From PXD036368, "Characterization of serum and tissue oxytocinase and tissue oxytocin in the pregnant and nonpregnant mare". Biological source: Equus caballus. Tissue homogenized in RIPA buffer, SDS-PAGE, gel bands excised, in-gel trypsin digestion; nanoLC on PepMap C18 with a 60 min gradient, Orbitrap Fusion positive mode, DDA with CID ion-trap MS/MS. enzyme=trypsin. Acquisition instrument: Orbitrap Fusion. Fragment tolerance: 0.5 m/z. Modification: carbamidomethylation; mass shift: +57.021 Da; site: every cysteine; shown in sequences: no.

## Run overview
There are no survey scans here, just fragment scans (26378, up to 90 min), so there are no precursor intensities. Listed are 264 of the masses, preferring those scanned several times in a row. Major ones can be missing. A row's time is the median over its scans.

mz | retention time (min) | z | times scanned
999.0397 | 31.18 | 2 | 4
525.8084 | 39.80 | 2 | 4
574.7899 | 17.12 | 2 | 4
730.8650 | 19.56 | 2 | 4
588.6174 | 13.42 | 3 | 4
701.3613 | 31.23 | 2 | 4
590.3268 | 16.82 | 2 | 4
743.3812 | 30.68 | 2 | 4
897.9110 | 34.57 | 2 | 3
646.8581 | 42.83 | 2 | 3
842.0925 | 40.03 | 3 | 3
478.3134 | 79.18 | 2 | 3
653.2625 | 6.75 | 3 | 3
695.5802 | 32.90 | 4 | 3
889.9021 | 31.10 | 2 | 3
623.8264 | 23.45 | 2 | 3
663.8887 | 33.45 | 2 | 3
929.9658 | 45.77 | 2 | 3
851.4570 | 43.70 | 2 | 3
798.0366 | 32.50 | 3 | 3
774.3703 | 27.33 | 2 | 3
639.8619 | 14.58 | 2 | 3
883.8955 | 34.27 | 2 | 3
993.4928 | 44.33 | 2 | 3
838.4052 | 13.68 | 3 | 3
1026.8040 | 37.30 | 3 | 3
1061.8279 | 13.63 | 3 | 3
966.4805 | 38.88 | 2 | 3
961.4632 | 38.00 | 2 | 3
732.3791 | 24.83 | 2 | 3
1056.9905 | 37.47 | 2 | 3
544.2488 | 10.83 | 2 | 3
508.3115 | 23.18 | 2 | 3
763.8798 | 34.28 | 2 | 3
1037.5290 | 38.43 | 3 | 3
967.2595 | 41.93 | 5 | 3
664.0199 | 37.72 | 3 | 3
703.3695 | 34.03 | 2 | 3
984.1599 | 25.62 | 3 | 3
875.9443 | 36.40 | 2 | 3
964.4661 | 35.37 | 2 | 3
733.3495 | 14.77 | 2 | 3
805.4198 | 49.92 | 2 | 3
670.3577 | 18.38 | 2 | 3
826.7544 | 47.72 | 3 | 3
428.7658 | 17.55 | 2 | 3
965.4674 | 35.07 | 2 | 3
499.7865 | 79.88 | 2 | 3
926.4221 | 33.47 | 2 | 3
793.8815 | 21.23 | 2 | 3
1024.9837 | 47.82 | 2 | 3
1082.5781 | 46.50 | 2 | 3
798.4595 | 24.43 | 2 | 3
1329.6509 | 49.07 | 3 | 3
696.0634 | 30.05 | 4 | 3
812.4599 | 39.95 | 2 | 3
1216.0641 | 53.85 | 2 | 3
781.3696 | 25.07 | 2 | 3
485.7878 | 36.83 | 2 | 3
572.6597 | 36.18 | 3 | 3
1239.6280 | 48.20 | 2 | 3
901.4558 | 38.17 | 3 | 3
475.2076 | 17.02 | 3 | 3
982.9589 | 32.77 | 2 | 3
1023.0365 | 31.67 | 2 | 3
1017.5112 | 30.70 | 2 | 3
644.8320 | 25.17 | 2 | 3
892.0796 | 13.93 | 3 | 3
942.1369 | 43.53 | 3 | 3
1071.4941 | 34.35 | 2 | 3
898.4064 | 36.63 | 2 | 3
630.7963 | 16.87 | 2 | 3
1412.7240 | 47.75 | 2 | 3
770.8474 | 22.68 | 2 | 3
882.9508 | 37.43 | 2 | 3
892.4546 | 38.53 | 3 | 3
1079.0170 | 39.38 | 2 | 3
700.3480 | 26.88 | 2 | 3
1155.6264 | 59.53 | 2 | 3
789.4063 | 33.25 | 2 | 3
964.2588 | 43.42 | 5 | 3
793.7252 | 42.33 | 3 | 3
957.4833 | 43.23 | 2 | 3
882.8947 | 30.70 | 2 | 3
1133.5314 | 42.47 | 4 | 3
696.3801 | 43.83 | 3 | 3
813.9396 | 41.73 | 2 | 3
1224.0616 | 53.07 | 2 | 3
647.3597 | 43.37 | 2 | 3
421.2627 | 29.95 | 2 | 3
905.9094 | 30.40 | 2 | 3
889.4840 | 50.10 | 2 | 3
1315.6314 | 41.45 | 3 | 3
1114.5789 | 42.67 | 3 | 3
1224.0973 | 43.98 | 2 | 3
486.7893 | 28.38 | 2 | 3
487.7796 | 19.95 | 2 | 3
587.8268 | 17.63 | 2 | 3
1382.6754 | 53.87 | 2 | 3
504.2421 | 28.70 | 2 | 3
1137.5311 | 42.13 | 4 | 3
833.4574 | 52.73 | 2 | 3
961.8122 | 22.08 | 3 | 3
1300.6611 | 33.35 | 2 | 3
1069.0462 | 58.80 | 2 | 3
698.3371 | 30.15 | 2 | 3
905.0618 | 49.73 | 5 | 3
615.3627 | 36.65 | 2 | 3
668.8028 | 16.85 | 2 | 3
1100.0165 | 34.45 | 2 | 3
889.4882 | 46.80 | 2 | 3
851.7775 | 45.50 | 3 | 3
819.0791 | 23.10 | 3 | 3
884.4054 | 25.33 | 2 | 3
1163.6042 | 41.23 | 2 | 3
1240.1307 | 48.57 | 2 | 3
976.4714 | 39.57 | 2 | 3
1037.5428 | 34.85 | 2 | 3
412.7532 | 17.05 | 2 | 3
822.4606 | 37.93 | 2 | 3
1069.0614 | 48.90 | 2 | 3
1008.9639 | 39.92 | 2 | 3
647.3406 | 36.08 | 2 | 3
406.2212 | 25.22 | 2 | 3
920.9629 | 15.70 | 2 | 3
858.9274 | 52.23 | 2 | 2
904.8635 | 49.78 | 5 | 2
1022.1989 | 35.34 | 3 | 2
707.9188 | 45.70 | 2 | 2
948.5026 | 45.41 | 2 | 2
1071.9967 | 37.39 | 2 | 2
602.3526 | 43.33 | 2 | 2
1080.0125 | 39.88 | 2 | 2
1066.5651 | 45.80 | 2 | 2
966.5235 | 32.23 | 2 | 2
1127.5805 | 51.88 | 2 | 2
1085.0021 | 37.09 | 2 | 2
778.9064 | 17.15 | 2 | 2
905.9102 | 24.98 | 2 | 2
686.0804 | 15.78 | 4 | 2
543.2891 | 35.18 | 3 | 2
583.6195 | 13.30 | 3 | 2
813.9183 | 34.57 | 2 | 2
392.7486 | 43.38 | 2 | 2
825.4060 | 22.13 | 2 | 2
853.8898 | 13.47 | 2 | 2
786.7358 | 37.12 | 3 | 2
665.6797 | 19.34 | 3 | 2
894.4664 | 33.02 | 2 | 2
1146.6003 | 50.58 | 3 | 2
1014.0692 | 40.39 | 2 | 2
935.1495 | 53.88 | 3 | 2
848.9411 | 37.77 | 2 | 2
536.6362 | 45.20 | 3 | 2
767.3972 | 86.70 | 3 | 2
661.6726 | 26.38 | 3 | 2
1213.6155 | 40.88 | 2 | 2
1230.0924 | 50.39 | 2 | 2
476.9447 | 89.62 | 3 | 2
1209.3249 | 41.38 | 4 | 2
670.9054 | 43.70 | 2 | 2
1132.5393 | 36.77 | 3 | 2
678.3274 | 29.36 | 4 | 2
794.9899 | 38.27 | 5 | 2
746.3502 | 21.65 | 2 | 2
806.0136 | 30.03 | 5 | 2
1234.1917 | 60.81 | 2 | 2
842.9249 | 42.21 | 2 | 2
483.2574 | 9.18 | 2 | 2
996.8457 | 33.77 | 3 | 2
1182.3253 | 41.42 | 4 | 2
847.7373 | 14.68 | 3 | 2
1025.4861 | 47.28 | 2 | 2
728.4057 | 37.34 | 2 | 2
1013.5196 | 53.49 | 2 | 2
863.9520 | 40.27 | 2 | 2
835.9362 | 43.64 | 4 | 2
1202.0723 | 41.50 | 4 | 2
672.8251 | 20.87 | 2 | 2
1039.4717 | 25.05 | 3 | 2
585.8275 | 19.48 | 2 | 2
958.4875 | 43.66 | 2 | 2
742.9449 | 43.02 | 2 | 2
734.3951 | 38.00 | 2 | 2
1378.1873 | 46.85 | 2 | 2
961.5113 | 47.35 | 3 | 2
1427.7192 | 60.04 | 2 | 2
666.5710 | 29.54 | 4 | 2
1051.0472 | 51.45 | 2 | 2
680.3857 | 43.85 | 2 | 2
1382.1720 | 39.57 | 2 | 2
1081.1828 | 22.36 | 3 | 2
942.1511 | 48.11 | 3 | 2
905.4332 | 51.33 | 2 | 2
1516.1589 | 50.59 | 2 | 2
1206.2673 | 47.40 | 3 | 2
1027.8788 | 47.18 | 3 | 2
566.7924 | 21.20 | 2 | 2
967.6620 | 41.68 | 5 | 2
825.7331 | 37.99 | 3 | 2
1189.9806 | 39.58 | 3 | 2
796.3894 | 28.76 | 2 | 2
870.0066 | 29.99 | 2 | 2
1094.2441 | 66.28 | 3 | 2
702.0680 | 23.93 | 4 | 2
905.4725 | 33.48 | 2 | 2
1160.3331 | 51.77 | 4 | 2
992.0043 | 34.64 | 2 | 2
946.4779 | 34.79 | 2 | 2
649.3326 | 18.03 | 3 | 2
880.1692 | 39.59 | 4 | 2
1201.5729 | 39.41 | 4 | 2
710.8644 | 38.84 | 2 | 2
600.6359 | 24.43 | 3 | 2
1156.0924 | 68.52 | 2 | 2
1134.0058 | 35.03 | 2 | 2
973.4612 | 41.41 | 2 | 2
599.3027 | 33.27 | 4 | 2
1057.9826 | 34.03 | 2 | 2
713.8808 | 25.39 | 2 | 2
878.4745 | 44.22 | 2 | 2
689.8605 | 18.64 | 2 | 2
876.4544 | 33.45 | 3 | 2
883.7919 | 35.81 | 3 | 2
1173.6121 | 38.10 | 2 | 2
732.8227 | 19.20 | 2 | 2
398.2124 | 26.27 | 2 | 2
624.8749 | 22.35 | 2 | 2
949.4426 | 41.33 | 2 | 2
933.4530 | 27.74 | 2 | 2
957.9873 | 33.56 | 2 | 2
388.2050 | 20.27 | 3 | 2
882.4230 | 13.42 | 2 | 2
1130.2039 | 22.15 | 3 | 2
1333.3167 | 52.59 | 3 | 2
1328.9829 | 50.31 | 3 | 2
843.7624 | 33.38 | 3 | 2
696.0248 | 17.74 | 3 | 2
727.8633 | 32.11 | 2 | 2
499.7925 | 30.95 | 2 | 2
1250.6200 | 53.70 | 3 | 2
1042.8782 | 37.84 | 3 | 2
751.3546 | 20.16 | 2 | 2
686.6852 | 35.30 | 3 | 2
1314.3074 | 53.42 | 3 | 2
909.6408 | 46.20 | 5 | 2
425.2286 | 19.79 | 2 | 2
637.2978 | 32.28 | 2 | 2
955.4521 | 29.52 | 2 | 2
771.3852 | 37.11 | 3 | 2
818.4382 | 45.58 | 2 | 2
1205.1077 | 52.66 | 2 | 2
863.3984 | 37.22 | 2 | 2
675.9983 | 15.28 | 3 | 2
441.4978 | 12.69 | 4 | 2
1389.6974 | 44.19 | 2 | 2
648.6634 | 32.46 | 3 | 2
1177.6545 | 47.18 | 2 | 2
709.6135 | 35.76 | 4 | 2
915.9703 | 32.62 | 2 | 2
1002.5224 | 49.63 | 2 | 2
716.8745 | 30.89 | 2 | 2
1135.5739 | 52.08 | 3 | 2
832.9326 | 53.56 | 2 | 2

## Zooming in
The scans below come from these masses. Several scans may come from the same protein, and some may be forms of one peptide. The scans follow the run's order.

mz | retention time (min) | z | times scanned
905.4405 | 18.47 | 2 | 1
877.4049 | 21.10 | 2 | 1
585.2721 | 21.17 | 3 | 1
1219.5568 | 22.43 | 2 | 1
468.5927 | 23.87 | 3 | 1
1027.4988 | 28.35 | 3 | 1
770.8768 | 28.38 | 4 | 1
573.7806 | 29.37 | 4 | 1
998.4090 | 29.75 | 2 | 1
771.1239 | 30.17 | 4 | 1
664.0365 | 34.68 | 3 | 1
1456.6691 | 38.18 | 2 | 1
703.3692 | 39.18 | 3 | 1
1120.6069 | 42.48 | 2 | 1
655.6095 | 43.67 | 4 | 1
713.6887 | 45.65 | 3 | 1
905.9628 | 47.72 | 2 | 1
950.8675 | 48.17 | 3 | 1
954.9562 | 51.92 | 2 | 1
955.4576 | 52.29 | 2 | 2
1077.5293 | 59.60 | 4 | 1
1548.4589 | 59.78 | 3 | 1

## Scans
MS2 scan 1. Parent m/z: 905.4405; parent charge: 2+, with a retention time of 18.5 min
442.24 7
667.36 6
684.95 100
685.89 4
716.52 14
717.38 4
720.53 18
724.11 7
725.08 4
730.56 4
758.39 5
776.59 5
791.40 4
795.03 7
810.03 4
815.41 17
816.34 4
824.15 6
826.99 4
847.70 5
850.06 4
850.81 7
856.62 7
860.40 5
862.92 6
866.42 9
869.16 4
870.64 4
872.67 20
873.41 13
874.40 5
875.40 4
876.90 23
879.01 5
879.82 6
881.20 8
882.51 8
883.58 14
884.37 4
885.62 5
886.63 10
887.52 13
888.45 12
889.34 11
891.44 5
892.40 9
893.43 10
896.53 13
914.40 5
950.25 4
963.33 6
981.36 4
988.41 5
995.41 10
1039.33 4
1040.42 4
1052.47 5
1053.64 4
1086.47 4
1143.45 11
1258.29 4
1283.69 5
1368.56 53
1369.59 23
Annotation: 442.24 b5 | 667.36 b8 | 684.95 y15++ | 720.53 y16++ | 758.39 y7 | 815.41 y8 | 816.34 y8 13C | 914.40 y9 | 995.41 b12 | 1052.47 b13 | 1053.64 b13 13C | 1086.47 y11 | 1143.45 y12 | 1368.56 y15 | 1369.59 y15 13C
Likeliest peptide: AGELAPGAGGDVGPETQGAR [90%]
Source protein: Chloride intracellular channel protein (CLIC6, A0A3Q2HB26)

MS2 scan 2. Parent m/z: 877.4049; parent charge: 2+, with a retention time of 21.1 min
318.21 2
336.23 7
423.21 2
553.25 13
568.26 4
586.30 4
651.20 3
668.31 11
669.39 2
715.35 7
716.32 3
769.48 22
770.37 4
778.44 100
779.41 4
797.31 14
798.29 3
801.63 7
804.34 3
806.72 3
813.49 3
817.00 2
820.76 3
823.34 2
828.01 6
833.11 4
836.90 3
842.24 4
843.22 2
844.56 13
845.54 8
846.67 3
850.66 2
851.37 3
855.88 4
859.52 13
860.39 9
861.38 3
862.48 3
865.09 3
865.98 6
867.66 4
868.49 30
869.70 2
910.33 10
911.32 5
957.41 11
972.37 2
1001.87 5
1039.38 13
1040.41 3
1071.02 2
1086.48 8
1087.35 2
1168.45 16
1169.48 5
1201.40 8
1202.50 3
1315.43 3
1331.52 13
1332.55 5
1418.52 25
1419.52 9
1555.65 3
Annotation: 318.21 b3-H2O | 336.23 b3 | 423.21 b4 | 553.25 y4 | 568.26 b5-H2O | 586.30 b5 | 651.20 y5-NH3 | 668.31 y5 | 669.39 y5 13C | 715.35 b6 | 716.32 b6 13C | 769.48 y12-H2O++ | 778.44 y12++ | 797.31 y6 | 798.29 y6 13C | 828.01 y13++ | 868.49 precursor-H2O++ | 910.33 y7 | 911.32 y7 13C | 957.41 b8 | 1039.38 y8 | 1040.41 y8 13C | 1086.48 b9 | 1087.35 b9 13C | 1168.45 y9 | 1169.48 y9 13C | 1201.40 b10 | 1202.50 b10 13C | 1315.43 b11 | 1331.52 y10 | 1332.55 y10 13C | 1418.52 y11 | 1419.52 y11 13C | 1555.65 y12
Likeliest peptide: VVHSYEELEDNYTR [99%]
Source protein: Pyruvate carboxylase (PC, A0A5F5PVH8)

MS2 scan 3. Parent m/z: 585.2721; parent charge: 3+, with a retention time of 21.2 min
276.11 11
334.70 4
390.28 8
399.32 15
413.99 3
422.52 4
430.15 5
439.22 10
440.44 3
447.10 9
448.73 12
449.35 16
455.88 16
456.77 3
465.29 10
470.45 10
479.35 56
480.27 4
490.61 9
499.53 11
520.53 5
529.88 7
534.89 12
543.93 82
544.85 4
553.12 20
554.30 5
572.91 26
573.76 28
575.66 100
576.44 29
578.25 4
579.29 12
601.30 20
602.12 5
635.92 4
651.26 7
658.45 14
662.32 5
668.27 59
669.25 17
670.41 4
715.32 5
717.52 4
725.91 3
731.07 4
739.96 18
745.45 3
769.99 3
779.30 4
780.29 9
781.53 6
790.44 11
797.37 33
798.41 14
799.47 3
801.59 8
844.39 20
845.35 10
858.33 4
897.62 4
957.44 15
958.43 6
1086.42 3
Same neutral mass as scan 2, at another charge and at about the same time. Recurring here: that scan's b6, b8, b9, y4, y5 and y6.
Annotation: 276.11 y2 | 334.70 y5++ | 399.32 y6++ | 439.22 y3 | 455.88 y7++ | 470.45 b8-H2O++ | 479.35 b8++ | 534.89 b9-H2O++ | 543.93 b9++ | 553.12 y4 | 554.30 y4 13C | 575.66 y9-H2O++ | 579.29 precursor-H2O+++ | 601.30 b10++ | 651.26 y5-NH3 | 658.45 b11++ | 668.27 y5 | 669.25 y5 13C | 715.32 b6 | 739.96 b12++ | 779.30 y6-H2O | 780.29 y6-NH3 | 790.44 b13++ | 797.37 y6 | 798.41 y6 13C | 844.39 b7 | 845.35 b7 13C | 957.44 b8 | 958.43 b8 13C | 1086.42 b9
Likeliest peptide: VVHSYEELEDNYTR [99%]
Source protein: Pyruvate carboxylase (PC, A0A5F5PVH8)

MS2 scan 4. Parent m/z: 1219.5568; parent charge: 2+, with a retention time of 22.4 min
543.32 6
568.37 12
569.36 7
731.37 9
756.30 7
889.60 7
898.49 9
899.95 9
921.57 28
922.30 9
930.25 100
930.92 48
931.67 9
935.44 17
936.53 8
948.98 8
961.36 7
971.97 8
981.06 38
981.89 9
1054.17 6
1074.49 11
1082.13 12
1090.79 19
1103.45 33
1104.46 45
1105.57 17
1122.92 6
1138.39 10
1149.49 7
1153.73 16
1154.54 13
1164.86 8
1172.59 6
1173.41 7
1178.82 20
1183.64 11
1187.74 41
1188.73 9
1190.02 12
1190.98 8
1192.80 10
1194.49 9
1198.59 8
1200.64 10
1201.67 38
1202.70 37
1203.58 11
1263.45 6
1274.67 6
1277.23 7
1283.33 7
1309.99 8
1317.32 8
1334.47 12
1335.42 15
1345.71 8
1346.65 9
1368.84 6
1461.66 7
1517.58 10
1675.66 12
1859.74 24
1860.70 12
Annotation: 568.37 y6 | 731.37 y7 | 921.57 y19-H2O++ | 930.25 y19++ | 935.44 y9 | 936.53 y9 13C | 961.36 b10-NH3 | 971.97 y20-H2O++ | 981.06 y20++ | 1074.49 b11-H2O | 1082.13 y22-H2O++ | 1103.45 y11 | 1317.32 b13-H2O | 1335.42 b13 | 1346.65 y13 | 1517.58 y15 | 1675.66 y17 | 1859.74 y19 | 1860.70 y19 13C
Likeliest peptide: EQGYTPSGTGNQN(deam)PAGM(ox)YPVAGPK [80%]
Source protein: LIM domain containing preferred translocation partner in lipoma (LPP, F7CTC3), if the peptide is right

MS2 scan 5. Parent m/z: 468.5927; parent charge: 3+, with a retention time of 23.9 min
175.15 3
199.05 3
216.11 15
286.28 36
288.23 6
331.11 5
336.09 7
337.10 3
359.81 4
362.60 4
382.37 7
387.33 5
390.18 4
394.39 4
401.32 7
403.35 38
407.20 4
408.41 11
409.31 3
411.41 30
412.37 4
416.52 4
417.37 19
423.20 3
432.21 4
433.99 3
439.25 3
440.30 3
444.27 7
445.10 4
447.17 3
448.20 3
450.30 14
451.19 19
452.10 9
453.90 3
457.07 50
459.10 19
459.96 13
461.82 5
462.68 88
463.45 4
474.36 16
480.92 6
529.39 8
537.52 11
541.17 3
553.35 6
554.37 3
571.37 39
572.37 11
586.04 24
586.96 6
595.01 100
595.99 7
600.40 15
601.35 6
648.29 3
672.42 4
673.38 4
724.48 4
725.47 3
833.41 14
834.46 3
Annotation: 175.15 y1 | 216.11 b2 | 286.28 y5++ | 288.23 y2 | 331.11 b3 | 359.81 y6++ | 387.33 y3 | 408.41 b7-H2O++ or y7-NH3++ | 417.37 b7++ | 444.27 b4 | 462.68 precursor-H2O+++ | 474.36 y4 | 480.92 y8++ | 537.52 y9++ | 553.35 y5-H2O | 571.37 y5 | 586.04 y10-H2O++ | 595.01 y10++ | 833.41 b7 | 834.46 b7 13C
Likeliest peptide: SQDIKNFPSVLR [99%]
Source protein: Ig mu chain C region (IGHM, A0A3Q2H908)

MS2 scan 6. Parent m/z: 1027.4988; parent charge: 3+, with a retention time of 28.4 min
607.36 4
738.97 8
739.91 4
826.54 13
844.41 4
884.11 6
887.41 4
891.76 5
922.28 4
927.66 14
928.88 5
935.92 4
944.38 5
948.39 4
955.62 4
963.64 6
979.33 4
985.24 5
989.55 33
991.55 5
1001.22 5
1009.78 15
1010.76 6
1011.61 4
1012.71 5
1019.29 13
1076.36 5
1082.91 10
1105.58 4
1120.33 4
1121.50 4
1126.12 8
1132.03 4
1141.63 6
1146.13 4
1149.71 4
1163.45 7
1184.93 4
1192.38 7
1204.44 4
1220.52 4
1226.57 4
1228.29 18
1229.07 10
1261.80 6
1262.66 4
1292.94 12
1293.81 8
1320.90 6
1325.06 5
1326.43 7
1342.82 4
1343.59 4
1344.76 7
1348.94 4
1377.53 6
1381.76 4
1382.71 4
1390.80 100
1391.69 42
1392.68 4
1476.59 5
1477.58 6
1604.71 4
Annotation: 607.36 y5 | 927.66 y24+++ | 989.55 y26+++ | 991.55 y8-H2O | 1009.78 y8 | 1010.76 y8 13C | 1082.91 y18++ | 1228.29 y21++ | 1292.94 y22++ | 1377.53 b13 | 1390.80 y24++
Likeliest peptide: DGKPVESGFTTEEVQPQNKESWPVTYK [90%]
Source protein: Ig mu chain C region (IGHM, A0A3Q2H908)

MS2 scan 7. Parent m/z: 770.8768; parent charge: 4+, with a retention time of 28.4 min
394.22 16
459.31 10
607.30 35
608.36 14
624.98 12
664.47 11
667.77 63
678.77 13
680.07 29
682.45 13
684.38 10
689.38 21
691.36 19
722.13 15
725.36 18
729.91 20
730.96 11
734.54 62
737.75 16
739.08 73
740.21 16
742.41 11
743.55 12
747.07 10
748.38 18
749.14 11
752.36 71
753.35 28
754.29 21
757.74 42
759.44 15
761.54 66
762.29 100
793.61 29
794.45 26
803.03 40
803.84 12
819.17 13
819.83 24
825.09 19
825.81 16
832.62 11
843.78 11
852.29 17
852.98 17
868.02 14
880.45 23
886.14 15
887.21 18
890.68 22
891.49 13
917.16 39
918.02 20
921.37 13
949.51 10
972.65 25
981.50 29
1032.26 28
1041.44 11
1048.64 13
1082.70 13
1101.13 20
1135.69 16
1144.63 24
Annotation: 394.22 y3-NH3 | 459.31 b9++ | 607.30 y5 | 608.36 y5 13C | 624.98 b12++ | 689.38 b13++ | 734.54 b20+++ | 739.08 b14++ or y12++ | 752.36 b8-H2O | 753.35 b8-H2O 13C | 803.03 y13++ or b15++ | 880.45 y7 | 917.16 y15++ | 972.65 b18++ or y16-H2O++ | 981.50 y16++ | 1032.26 y17++ | 1082.70 y18++ | 1101.13 b20++ | 1144.63 b21++
Likeliest peptide: DGKPVESGFTTEEVQPQNKESWPVTYK [99%]
Source protein: Ig mu chain C region (IGHM, A0A3Q2H908)

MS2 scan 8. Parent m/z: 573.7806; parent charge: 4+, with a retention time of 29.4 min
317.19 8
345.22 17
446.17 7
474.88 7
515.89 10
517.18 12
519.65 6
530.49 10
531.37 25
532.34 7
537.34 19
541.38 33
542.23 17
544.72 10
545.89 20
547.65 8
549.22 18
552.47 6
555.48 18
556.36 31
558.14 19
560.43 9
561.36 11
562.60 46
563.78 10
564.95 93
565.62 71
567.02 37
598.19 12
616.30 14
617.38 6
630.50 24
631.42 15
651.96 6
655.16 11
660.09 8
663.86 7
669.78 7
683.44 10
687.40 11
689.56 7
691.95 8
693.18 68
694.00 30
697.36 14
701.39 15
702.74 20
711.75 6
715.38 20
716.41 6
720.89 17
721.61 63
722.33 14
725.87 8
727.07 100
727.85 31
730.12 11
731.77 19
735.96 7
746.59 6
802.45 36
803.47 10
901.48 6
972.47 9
Annotation: none made
Likeliest peptide: no confident match

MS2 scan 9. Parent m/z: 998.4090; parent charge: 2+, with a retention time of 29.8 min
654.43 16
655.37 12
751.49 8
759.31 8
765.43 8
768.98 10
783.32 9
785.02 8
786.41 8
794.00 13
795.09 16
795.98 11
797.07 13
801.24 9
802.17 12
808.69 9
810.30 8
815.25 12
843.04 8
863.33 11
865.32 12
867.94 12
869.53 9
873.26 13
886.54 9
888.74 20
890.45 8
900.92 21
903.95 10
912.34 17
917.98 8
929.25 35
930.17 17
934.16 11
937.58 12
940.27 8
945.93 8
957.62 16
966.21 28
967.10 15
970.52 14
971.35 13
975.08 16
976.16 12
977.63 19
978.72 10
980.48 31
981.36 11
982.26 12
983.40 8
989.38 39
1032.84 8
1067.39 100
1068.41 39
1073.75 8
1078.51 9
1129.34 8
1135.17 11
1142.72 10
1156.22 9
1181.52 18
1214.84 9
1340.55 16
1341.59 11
Annotation: 786.41 y6 | 815.25 b6 | 873.26 y7 | 912.34 b7-NH3 | 929.25 b7 | 930.17 b7 13C | 970.52 y8 | 989.38 precursor-H2O++ | 1067.39 y9 | 1068.41 y9 13C | 1181.52 y10
Likeliest peptide: M(ox)LYDM(ox)ENPPSDEYFGR [90%]
Source protein: LIM domain containing preferred translocation partner in lipoma (LPP, F7CTC3)

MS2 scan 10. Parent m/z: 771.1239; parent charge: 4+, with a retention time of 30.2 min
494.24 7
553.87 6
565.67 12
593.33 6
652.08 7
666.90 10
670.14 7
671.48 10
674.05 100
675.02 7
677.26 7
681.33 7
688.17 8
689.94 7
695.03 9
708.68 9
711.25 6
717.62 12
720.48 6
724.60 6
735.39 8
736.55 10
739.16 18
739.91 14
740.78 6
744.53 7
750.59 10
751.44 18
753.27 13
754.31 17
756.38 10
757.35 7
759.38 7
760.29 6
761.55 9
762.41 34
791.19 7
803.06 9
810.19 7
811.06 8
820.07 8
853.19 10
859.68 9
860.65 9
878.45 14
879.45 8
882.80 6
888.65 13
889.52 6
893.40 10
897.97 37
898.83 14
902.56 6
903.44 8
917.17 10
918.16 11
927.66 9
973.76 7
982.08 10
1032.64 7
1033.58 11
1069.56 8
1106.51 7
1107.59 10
Annotation: none made
Likeliest peptide: no reliable match

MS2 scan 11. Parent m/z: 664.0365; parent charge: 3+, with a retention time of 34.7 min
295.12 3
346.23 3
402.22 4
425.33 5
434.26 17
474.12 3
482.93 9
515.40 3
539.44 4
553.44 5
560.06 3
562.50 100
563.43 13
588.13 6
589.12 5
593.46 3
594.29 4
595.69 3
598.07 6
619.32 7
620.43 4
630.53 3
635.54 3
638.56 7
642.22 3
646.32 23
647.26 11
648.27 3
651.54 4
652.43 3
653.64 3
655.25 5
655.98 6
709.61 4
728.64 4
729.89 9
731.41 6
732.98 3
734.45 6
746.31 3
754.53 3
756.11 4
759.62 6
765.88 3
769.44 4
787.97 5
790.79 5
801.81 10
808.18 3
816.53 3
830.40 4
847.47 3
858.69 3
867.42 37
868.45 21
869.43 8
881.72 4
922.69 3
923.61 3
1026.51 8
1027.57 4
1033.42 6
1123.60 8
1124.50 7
Annotation: 434.26 b9++ | 482.93 b10++ | 562.50 y10++ | 801.81 b16++ | 816.53 y7 | 867.42 b9 | 868.45 b9 13C | 1026.51 y9 | 1027.57 y9 13C | 1123.60 y10 | 1124.50 y10 13C
Likeliest peptide: VEGRPGASLPPLDLQALEK [99%]
Source protein: Pyruvate carboxylase (PC, A0A5F5PVH8)

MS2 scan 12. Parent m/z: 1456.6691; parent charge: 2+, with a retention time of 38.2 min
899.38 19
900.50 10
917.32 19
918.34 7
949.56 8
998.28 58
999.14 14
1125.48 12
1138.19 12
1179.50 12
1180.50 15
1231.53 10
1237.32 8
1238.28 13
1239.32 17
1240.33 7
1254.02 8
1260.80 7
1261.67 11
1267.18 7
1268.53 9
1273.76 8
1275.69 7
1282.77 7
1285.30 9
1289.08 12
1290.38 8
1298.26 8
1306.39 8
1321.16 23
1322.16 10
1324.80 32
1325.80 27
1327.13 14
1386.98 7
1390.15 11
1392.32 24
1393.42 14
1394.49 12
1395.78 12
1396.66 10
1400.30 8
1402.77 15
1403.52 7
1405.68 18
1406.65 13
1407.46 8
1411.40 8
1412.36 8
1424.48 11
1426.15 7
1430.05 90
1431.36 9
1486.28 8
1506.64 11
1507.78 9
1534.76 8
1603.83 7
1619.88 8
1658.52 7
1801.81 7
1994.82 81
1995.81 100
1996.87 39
Annotation: 899.38 b8-H2O | 900.50 b8-H2O 13C | 917.32 b8 | 918.34 b8 13C | 998.28 y19++ | 1180.50 y11 | 1268.53 y23++ | 1506.64 b14 | 1507.78 b14 13C | 1534.76 y14 | 1603.83 b15
Likeliest peptide: GGM(ox)DYTYIPPPGLQPEPGYGYAPN(deam)QGR [25%]
Source protein: LIM domain containing preferred translocation partner in lipoma (LPP, F7CTC3), if the peptide is right

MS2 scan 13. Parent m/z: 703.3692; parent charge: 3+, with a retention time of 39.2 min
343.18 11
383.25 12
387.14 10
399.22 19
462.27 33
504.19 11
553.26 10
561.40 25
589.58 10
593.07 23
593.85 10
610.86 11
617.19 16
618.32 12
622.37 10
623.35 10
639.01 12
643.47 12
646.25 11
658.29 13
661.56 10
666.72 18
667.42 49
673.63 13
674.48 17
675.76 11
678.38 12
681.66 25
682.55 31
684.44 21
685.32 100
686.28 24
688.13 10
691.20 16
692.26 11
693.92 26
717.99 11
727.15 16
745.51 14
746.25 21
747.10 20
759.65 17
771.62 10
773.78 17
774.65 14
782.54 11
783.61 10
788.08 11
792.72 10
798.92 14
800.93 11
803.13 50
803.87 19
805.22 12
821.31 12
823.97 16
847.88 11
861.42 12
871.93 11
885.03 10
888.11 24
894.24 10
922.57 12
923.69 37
Annotation: 462.27 y4 | 504.19 b5 | 561.40 y5 | 617.19 b6 | 674.48 y6 | 682.55 y12++ | 717.99 b13++ | 745.51 b7 | 803.13 y14++ | 821.31 y7 | 823.97 b15++ | 888.11 y16++ | 922.57 y8 | 923.69 y17++
Likeliest peptide: DM(ox)AGLLKPLACTM(ox)LVSSLR [99%]
Source protein: Pyruvate carboxylase (PC, A0A5F5PVH8)

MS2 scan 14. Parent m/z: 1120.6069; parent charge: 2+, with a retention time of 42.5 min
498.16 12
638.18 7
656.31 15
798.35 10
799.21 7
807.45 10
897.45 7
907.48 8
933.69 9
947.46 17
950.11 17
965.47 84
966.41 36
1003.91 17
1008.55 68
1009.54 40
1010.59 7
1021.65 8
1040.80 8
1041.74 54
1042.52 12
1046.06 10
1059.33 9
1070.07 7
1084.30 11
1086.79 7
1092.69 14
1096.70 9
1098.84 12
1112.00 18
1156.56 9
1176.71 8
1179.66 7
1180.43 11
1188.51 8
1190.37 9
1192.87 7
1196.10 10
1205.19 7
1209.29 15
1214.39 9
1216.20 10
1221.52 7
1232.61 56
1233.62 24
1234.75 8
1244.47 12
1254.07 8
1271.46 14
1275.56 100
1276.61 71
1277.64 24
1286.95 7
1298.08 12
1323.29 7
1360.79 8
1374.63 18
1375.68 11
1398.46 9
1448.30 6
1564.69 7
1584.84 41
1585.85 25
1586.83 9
Annotation: 638.18 b7-H2O | 656.31 b7 | 798.35 y8 | 947.46 b10-H2O | 965.47 b10 | 966.41 b10 13C | 1008.55 y10 | 1009.54 y10 13C | 1041.74 y21++ | 1232.61 b13 | 1233.62 b13 13C | 1275.56 y13 | 1276.61 y13 13C | 1374.63 y14 | 1375.68 y14 13C | 1584.84 y16 | 1585.85 y16 13C
Likeliest peptide: ASPSPTDPIVPAVPIGPPPAGFR [90%]
Source protein: Pyruvate carboxylase (PC, A0A5F5PVH8)

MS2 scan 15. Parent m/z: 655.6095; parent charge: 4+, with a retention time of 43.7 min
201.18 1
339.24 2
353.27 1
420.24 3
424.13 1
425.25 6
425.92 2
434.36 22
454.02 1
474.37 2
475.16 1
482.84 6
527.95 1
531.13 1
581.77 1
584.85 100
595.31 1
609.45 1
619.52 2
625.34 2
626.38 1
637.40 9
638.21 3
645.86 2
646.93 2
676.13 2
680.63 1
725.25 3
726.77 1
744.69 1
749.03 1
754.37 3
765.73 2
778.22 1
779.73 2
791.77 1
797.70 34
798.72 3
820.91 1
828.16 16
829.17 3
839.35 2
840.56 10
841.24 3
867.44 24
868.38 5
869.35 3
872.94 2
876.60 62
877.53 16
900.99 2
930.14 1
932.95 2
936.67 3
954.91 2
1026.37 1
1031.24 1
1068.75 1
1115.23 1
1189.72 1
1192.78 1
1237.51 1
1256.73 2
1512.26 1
Annotation: 425.25 b4-NH3 | 434.36 b9++ | 482.84 b10++ | 584.85 y15+++ | 754.37 b8 | 797.70 y22+++ | 828.16 y14++ | 840.56 y23+++ | 867.44 b9 | 868.38 b9 13C | 876.60 y15++
Likeliest peptide: VEGRPGASLPPLDLQALEKELTER selected as M+1 [90%]
Source protein: Pyruvate carboxylase (PC, A0A5F5PVH8)

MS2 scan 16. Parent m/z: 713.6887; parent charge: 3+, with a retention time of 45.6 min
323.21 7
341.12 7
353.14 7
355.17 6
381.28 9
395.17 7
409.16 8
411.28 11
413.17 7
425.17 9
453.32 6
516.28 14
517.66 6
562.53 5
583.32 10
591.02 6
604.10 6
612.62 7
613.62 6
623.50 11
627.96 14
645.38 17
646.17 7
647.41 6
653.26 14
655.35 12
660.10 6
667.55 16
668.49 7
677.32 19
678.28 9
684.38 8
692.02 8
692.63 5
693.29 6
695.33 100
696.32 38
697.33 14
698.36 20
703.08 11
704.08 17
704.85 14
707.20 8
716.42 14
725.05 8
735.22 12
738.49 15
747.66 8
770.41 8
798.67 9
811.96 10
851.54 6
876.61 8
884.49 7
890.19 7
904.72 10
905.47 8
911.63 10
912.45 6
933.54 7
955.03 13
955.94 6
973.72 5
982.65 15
Annotation: 516.28 y4 | 627.96 y10++ | 645.38 y5 | 655.35 b10++ | 698.36 y6-H2O | 703.08 b11-H2O++ | 716.42 y6 | 738.49 b12-H2O++ | 811.96 b13++ | 876.61 b14++ | 884.49 b7 | 955.03 y15++ | 982.65 b16++
Likeliest peptide: TKYSLQYYM(ox)DLAEELVR selected as M+1 [99%]
Source protein: Pyruvate carboxylase (PC, A0A5F5PVH8)

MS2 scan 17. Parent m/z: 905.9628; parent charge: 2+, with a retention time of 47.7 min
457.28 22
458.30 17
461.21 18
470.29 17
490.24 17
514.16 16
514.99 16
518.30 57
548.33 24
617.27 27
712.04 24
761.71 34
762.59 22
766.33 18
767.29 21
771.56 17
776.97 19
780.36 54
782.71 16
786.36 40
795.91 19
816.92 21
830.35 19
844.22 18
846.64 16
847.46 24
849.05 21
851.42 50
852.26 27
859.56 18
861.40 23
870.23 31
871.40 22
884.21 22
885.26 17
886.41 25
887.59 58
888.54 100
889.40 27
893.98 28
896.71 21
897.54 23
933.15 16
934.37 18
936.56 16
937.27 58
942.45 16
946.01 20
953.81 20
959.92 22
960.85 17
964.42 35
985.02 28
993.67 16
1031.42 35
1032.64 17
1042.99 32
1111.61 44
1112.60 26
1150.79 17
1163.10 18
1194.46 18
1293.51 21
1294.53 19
Annotation: 461.21 y4 | 514.16 b5 | 518.30 y5 | 617.27 y6 | 780.36 y7 | 847.46 b8 | 851.42 y8 | 852.26 y8 13C | 942.45 b9-H2O | 964.42 y9 | 1031.42 b10 | 1111.61 y10 | 1112.60 y10 13C | 1194.46 b11 | 1293.51 b12 | 1294.53 b12 13C
Likeliest peptide: VLSDVDAFIAYVGADQK [99%]
Source protein: Exportin-5 (XPO5, A0A5F5PK53)

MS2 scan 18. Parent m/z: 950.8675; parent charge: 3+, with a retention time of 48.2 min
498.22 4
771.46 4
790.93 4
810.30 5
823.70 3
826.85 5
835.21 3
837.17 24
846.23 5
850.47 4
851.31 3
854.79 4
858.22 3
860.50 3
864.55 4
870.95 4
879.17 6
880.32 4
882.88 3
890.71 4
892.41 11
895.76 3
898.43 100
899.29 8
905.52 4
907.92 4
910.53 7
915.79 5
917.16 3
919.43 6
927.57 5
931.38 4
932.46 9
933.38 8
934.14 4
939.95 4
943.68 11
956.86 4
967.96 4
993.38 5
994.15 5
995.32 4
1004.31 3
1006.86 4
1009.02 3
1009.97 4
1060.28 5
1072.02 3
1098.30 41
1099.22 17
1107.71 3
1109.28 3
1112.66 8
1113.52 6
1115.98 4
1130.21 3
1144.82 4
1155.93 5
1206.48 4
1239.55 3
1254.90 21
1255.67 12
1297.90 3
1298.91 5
Annotation: 837.17 y24+++ | 892.41 y26-H2O+++ | 898.43 y26+++ | 932.46 y7 | 943.68 y18++ | 1098.30 y21++ | 1254.90 y24++ or y11
Likeliest peptide: ASPSPTDPIVPAVPIGPPPAGFRDILLR [90%]
Source protein: Pyruvate carboxylase (PC, A0A5F5PVH8)

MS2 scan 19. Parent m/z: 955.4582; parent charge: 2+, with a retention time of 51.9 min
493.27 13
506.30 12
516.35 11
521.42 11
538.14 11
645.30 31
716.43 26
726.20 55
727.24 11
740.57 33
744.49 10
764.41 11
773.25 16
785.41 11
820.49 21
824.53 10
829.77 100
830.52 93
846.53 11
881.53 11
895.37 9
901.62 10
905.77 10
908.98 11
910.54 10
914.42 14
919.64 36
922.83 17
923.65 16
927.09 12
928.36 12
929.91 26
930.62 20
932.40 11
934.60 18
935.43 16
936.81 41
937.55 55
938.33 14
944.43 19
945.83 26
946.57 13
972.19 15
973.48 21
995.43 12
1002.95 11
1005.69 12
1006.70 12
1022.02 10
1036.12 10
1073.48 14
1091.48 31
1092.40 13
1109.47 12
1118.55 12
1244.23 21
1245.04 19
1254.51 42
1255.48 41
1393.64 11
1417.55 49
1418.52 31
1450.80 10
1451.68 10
Annotation: 516.35 y4 | 645.30 y5 | 716.43 y6 | 829.77 y13++ | 944.43 y8 | 945.83 precursor-H2O++ | 1073.48 y9-H2O | 1091.48 y9 | 1092.40 y9 13C | 1254.51 y10 | 1255.48 y10 13C | 1393.64 b11 | 1417.55 y11 | 1418.52 y11 13C
Likeliest peptide: YSLQYYM(ox)DLAEELVR selected as M+1 [99%]
Source protein: Pyruvate carboxylase (PC, A0A5F5PVH8)

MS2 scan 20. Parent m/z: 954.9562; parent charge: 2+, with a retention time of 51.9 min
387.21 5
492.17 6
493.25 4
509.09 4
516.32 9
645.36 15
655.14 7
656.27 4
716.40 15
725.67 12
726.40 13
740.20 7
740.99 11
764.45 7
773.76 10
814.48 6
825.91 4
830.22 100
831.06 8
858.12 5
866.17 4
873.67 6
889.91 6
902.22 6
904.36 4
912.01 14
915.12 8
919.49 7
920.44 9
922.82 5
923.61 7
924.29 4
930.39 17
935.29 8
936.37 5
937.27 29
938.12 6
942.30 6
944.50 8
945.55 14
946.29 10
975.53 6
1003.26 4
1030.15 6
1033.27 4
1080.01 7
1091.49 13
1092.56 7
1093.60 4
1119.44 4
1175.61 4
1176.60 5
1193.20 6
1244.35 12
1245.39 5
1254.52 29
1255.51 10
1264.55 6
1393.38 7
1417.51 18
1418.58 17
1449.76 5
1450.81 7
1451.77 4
Annotation: 387.21 y3 | 492.17 b4 | 516.32 y4 | 645.36 y5 | 655.14 b5 | 716.40 y6 | 830.22 y13++ | 944.50 y8 | 1091.49 y9 | 1092.56 y9 13C | 1175.61 b9-H2O | 1176.60 b9-NH3 | 1254.52 y10 | 1255.51 y10 13C | 1264.55 b10 | 1417.51 y11 | 1418.58 y11 13C
Likeliest peptide: YSLQYYM(ox)DLAEELVR [99%]
Source protein: Pyruvate carboxylase (PC, A0A5F5PVH8)

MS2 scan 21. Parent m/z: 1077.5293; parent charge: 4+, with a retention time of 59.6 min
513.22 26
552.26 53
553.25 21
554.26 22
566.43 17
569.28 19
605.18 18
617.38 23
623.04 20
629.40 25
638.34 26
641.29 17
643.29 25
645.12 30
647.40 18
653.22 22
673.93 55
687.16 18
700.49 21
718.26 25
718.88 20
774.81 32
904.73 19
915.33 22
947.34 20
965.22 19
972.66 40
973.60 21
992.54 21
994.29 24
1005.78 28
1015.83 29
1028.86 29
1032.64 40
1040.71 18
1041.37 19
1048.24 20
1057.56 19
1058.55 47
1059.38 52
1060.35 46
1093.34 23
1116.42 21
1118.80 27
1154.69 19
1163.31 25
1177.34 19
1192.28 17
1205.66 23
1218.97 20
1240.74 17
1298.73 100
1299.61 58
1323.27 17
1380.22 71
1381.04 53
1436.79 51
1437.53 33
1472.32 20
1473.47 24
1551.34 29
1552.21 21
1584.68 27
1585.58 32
Annotation: 552.26 b5 | 553.25 b5 13C | 647.40 b12++ | 653.22 b6 | 718.26 b14++ | 774.81 b15++ | 915.33 y8 | 972.66 y9 or b26+++ | 994.29 b9 | 1005.78 y27+++ | 1093.34 b10 | 1298.73 y23++ | 1380.22 y24++ | 1436.79 y25++ | 1472.32 y26++ | 1551.34 y28++
Likeliest peptide: HGEEVTPEDVLSAAIYPDVFAHFKDFTATFGPLDSLNTR [90%]
Source protein: Pyruvate carboxylase (PC, A0A5F5PVH8)

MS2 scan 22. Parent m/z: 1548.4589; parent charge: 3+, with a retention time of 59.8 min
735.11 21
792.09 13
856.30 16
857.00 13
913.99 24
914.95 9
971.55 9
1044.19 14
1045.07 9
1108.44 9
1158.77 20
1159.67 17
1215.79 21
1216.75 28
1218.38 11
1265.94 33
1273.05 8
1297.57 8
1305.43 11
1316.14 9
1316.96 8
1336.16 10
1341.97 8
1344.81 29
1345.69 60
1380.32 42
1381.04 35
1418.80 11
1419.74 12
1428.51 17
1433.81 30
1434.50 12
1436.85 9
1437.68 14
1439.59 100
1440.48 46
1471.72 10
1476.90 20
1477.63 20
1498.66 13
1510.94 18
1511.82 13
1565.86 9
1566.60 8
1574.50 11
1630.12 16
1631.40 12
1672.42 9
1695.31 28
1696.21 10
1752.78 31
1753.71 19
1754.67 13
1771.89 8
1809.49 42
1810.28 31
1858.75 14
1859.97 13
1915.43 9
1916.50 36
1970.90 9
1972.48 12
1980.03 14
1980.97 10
Annotation: 735.11 y12++ | 792.09 y13++ | 913.99 y15++ | 1044.19 y17++ or y27-H2O+++ | 1158.77 y19++ | 1265.94 y21++ | 1316.14 y22++ | 1344.81 y23++ | 1380.32 y24++ | 1436.85 y25++ | 1476.90 y38+++ | 1574.50 y27++ | 1695.31 y29++ | 1752.78 y30++ | 1771.89 b15 | 1858.75 y32++ | 1915.43 y33++
Likeliest peptide: TNIPFLQNVLNNQQFLAGTVDTQFIDENPELFQLRPAQNR [90%]
Source protein: Pyruvate carboxylase (PC, A0A5F5PVH8)

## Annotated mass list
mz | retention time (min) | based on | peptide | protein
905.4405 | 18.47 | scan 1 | AGELAPGAGGDVGPETQGAR | CLIC6
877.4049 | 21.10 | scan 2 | VVHSYEELEDNYTR | Pyruvate carboxylase (A0A5F5PVH8)
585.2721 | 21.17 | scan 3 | VVHSYEELEDNYTR | Pyruvate carboxylase (A0A5F5PVH8)
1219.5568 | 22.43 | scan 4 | EQGYTPSGTGNQN(deam)PAGM(ox)YPVAGPK (uncertain) | LPP, if the peptide is right
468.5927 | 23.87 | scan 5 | SQDIKNFPSVLR | IGHM
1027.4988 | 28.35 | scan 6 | DGKPVESGFTTEEVQPQNKESWPVTYK | IGHM
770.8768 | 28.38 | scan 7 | DGKPVESGFTTEEVQPQNKESWPVTYK | IGHM
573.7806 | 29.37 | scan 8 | unknown | -
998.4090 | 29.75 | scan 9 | M(ox)LYDM(ox)ENPPSDEYFGR | LPP
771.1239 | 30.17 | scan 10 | unknown | -
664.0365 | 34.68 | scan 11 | VEGRPGASLPPLDLQALEK | Pyruvate carboxylase (A0A5F5PVH8)
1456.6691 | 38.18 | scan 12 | GGM(ox)DYTYIPPPGLQPEPGYGYAPN(deam)QGR (only a guess) | LPP, if the peptide is right
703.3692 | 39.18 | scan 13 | DM(ox)AGLLKPLACTM(ox)LVSSLR | Pyruvate carboxylase (A0A5F5PVH8)
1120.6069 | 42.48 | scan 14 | ASPSPTDPIVPAVPIGPPPAGFR | Pyruvate carboxylase (A0A5F5PVH8)
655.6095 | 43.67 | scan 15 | VEGRPGASLPPLDLQALEKELTER selected as M+1 | Pyruvate carboxylase (A0A5F5PVH8)
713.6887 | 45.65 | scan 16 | TKYSLQYYM(ox)DLAEELVR selected as M+1 | Pyruvate carboxylase (A0A5F5PVH8)
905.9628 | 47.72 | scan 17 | VLSDVDAFIAYVGADQK | XPO5
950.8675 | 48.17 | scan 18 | ASPSPTDPIVPAVPIGPPPAGFRDILLR | Pyruvate carboxylase (A0A5F5PVH8)
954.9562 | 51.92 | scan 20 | YSLQYYM(ox)DLAEELVR | Pyruvate carboxylase (A0A5F5PVH8)
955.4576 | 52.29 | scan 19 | YSLQYYM(ox)DLAEELVR selected as M+1 | Pyruvate carboxylase (A0A5F5PVH8)
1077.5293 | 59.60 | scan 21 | HGEEVTPEDVLSAAIYPDVFAHFKDFTATFGPLDSLNTR | Pyruvate carboxylase (A0A5F5PVH8)
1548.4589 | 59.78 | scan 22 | TNIPFLQNVLNNQQFLAGTVDTQFIDENPELFQLRPAQNR | Pyruvate carboxylase (A0A5F5PVH8)

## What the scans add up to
- Scans 2, 3, 11, 13, 14, 15, 16, 18, 19, 20, 21 and 22: 10 peptides of Pyruvate carboxylase (PC, A0A5F5PVH8). These scans cover residues 228-241, 479-518, 542-569, 738-754, 764-782 and 996-1058 of its 1200 residues.
- Scans 5, 6 and 7: 2 peptides of Ig mu chain C region (IGHM, A0A3Q2H908). These scans cover residues 181-192 and 278-304 of its 601 residues.